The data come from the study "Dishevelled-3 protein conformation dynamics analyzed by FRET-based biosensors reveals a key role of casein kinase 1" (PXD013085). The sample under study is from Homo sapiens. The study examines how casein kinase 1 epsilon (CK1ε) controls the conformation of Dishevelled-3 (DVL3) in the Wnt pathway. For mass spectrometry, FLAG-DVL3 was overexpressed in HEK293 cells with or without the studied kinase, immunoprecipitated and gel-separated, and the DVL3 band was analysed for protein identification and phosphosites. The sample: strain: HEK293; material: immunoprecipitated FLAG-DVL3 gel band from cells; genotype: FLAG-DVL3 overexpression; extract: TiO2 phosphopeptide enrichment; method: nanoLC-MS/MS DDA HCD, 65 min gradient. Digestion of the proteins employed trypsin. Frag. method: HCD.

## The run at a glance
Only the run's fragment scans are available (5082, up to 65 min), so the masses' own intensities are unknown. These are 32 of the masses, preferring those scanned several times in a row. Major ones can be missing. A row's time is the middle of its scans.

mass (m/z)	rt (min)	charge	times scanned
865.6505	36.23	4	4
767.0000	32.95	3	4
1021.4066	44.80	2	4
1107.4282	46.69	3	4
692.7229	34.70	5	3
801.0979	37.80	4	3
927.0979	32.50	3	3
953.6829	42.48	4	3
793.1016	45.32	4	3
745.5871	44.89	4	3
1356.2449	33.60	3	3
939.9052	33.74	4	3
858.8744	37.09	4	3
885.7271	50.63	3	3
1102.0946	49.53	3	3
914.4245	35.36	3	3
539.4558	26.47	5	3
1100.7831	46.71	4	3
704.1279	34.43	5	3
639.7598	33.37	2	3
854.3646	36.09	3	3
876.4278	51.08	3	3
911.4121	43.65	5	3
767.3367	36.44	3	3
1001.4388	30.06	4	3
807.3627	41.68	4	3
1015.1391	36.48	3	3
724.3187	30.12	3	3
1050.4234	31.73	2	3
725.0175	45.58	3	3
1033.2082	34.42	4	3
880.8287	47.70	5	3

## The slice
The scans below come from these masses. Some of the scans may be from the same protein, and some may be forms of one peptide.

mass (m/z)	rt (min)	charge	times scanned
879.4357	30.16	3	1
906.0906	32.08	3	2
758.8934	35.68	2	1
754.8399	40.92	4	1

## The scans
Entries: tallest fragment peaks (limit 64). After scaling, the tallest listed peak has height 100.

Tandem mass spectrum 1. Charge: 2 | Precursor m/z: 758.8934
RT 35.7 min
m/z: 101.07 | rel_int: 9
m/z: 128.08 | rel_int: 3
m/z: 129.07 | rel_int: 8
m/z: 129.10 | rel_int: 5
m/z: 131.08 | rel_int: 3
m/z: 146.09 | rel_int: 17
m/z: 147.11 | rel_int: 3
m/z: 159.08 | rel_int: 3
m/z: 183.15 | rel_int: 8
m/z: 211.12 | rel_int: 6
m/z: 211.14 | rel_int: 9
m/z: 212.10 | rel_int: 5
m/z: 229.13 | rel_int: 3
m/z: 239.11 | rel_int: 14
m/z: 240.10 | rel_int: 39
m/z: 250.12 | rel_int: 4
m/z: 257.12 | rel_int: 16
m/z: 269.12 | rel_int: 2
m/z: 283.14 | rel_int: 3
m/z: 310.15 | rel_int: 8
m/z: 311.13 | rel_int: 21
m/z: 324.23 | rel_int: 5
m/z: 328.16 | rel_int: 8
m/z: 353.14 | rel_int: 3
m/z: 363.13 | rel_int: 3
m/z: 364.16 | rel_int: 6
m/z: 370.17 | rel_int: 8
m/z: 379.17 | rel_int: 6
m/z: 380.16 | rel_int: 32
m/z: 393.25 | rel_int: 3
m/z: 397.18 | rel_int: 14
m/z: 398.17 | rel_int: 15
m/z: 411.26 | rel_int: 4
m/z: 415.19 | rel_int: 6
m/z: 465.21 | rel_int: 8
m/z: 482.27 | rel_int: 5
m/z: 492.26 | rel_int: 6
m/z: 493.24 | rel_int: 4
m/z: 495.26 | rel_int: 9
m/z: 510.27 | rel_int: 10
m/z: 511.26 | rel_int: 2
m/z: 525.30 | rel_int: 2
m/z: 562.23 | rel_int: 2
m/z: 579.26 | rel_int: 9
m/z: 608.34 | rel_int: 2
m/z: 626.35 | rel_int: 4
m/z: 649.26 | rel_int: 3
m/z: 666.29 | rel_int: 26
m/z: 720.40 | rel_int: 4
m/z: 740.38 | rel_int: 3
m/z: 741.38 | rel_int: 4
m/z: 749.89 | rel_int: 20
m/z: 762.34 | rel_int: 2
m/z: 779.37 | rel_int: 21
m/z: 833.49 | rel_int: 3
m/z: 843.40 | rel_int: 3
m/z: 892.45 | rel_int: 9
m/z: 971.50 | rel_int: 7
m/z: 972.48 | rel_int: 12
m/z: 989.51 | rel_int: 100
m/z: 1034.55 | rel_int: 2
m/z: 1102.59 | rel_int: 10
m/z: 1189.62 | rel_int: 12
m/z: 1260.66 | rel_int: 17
Sequence: NVNSLKEDEELVK (0.90)
Source protein: ATP-binding cassette sub-family C member 2 (ABCC2, Q92887)
Interpreted peaks:
ion	m/z
y1 +K	147.11
y8	989.51
y8^2	495.26
y9 +L	1102.59
y10 +S	1189.62
b3 +NVN	328.16
b4 +S	415.19
y1-18	129.10
y7-18	843.40
y8-18	971.50
y8-17	972.48
b3-18	310.15
b3-17	311.13
b4-18	397.18
b4-17	398.17
b5-18	510.27
precursor-18^2	749.89

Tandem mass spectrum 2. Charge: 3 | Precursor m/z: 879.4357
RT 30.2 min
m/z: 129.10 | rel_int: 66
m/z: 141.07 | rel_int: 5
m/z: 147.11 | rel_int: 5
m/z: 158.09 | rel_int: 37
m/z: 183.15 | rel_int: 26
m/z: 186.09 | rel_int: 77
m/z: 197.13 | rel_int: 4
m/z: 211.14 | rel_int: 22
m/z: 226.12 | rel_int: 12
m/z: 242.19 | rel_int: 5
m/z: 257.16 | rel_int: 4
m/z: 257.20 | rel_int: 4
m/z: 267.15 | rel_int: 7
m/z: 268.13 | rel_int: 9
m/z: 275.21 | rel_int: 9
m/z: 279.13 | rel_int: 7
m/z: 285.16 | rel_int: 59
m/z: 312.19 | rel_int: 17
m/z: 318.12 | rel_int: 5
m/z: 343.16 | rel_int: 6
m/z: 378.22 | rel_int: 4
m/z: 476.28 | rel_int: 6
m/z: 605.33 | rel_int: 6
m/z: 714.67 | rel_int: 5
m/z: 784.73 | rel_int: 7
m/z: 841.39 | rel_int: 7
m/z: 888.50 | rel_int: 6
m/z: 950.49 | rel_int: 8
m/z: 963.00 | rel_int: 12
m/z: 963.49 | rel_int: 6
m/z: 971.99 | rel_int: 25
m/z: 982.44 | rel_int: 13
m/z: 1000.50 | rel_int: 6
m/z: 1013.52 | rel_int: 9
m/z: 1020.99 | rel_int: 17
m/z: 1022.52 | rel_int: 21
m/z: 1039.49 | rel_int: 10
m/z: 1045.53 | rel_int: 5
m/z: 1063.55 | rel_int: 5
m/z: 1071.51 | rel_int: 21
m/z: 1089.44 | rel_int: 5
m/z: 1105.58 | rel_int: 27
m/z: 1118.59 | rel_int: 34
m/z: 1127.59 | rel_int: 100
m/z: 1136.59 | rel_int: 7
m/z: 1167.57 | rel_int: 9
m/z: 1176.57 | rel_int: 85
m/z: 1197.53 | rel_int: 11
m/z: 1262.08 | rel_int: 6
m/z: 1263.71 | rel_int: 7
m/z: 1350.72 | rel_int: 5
Sequence: NAVPITPTLNREQLSTS(ph)EENSKK (0.30); else NAVPITPTLNREQLS(ph)TSEENSKK (0.30); else NAVPITPTLNREQLST(ph)SEENSKK (0.20)
Source protein: Alpha-S2-casein (CSN1S2, P02663, Bos taurus), a common contaminant
Interpreted peaks, assuming the first:
ion	m/z
y1 +K	147.11
y2 +K	275.21
y4 +NS	476.28
y5 +E	605.33
y9	1089.44
y17^2	1020.99
y18^2 +T	1071.51
y20^2 +PI	1176.57
b2 +NA	186.09
b3 +V	285.16
y1-18	129.10
y2-18	257.20
y17-98^2	971.99
y18-98^2	1022.52
y20-98^2	1127.59
y20-18^2	1167.57
b3-18	267.15
b3-17	268.13
a2	158.09
a3	257.16
internal-PI-28	183.15
internal-VP	197.13
internal-PI	211.14
internal-PIT	312.19

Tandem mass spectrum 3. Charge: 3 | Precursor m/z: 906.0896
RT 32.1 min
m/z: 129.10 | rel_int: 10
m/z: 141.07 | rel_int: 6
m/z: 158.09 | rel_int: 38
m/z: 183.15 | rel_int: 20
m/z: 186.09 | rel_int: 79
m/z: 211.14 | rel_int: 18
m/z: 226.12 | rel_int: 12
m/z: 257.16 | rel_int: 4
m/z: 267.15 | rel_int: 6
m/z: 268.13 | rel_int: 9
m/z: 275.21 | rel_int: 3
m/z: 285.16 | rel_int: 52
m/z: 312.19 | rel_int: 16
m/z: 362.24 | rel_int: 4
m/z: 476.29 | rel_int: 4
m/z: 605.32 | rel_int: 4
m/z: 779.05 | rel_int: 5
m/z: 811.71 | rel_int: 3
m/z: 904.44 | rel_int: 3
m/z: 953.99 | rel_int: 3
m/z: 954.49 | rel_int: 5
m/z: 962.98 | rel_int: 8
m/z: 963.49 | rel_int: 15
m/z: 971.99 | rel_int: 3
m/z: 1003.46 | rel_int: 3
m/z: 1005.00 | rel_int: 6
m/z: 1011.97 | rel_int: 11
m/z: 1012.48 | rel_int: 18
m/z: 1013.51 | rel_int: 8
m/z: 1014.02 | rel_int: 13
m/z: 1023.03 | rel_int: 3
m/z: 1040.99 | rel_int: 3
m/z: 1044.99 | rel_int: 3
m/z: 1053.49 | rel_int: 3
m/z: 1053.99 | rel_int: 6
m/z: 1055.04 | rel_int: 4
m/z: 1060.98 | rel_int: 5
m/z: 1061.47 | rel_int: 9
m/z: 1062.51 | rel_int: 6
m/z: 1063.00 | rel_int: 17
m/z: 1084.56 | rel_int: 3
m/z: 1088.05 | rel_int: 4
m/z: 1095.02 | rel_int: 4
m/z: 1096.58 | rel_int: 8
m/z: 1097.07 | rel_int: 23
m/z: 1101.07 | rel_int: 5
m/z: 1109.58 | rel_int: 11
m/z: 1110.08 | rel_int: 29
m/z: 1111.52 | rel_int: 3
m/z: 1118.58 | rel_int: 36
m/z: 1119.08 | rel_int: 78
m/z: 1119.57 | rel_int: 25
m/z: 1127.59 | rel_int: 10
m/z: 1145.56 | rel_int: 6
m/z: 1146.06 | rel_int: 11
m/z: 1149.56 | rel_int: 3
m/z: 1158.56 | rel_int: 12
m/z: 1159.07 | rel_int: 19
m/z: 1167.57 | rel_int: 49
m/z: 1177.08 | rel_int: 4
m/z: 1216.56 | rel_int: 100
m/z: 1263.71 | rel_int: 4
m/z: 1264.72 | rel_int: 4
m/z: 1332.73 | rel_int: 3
Sequence: NAVPITPTLNREQLS(ph)TS(ph)EENSKK (0.20); else NAVPITPTLNREQLS(ph)T(ph)SEENSKK (0.15); else NAVPIT(ph)PTLNREQLSTS(ph)EENSKK (0.10); else NAVPITPT(ph)LNREQLSTS(ph)EENSKK (0.10)
Source protein: Alpha-S2-casein (CSN1S2, P02663, Bos taurus), a common contaminant, if the peptide is right
Interpreted peaks, assuming the first:
ion	m/z
y2 +KK	275.21
y3 +S	362.24
y4 +N	476.29
y5 +E	605.32
y17^2	1060.98
y20^2 +PIT	1216.56
b2 +NA	186.09
b3 +V	285.16
y1-18	129.10
y8-98	904.44
y17-98^2	1011.97
y18-98^2	1062.51
y20-98^2	1167.57
b3-18	267.15
b3-17	268.13
a2	158.09
a3	257.16
internal-PI-28	183.15
internal-PI	211.14
internal-PIT	312.19
y17-98^2 isotope	1012.48

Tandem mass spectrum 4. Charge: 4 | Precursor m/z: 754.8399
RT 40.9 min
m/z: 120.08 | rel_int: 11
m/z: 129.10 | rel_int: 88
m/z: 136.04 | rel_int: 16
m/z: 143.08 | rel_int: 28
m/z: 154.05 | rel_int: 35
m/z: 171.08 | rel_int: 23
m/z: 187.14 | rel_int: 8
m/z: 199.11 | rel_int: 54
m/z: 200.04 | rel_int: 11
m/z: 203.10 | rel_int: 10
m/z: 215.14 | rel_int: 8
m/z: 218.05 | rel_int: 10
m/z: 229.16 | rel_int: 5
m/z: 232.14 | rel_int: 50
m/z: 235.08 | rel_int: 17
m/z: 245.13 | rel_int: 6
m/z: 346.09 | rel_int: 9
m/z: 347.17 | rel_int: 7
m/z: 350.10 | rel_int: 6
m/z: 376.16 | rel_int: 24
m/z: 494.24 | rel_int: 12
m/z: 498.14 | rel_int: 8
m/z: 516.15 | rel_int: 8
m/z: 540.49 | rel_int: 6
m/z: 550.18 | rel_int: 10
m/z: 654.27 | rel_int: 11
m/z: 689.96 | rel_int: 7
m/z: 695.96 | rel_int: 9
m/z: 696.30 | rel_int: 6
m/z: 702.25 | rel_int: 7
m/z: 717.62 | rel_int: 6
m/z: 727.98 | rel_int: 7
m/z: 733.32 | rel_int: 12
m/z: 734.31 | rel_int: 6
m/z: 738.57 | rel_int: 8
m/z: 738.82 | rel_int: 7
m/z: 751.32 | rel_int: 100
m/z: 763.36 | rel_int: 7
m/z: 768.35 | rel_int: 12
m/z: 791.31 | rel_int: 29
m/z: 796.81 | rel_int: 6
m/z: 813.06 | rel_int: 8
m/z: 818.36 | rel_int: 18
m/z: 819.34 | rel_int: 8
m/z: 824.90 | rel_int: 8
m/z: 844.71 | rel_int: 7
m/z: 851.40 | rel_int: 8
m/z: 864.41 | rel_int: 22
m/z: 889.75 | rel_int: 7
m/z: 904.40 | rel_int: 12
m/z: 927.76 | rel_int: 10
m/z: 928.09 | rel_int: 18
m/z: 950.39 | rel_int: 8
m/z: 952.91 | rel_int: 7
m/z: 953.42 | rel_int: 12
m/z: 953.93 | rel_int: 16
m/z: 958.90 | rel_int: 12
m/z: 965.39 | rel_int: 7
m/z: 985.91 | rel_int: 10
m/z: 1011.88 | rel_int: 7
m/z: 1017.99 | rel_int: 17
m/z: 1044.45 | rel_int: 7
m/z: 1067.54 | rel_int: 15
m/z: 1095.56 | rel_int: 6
Sequence: SM(ox)DQDFGVVKEEISDDNARLPC(cam)FN(deam)GR (0.90)
Source protein: Segment polarity protein dishevelled homolog DVL-2 (DVL2, O14641)
Interpreted peaks:
ion	m/z
y2 +GR	232.14
y3 +N(deam)	347.17
y4 +F	494.24
y5 +C(cam)	654.27
y6 +P	751.32
y6^2	376.16
y7 +L	864.41
y23^3	889.75
y24^3 +D	928.09
b2 +SM(ox)	235.08
b3 +D	350.10
b2-64	171.08
imm. F	120.08

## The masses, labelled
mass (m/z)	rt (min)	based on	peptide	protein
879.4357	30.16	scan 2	NAVPITPTLNREQLSTS(ph)EENSKK (site uncertain)	CSN1S2 of Bos taurus, a contaminant
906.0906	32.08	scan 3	NAVPITPTLNREQLS(ph)TS(ph)EENSKK (only a guess)	CSN1S2 of Bos taurus, a contaminant, if the peptide is right
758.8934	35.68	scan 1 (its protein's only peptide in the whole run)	NVNSLKEDEELVK	ABCC2 (rests on one peptide)
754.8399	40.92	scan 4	SM(ox)DQDFGVVKEEISDDNARLPC(cam)FN(deam)GR	DVL2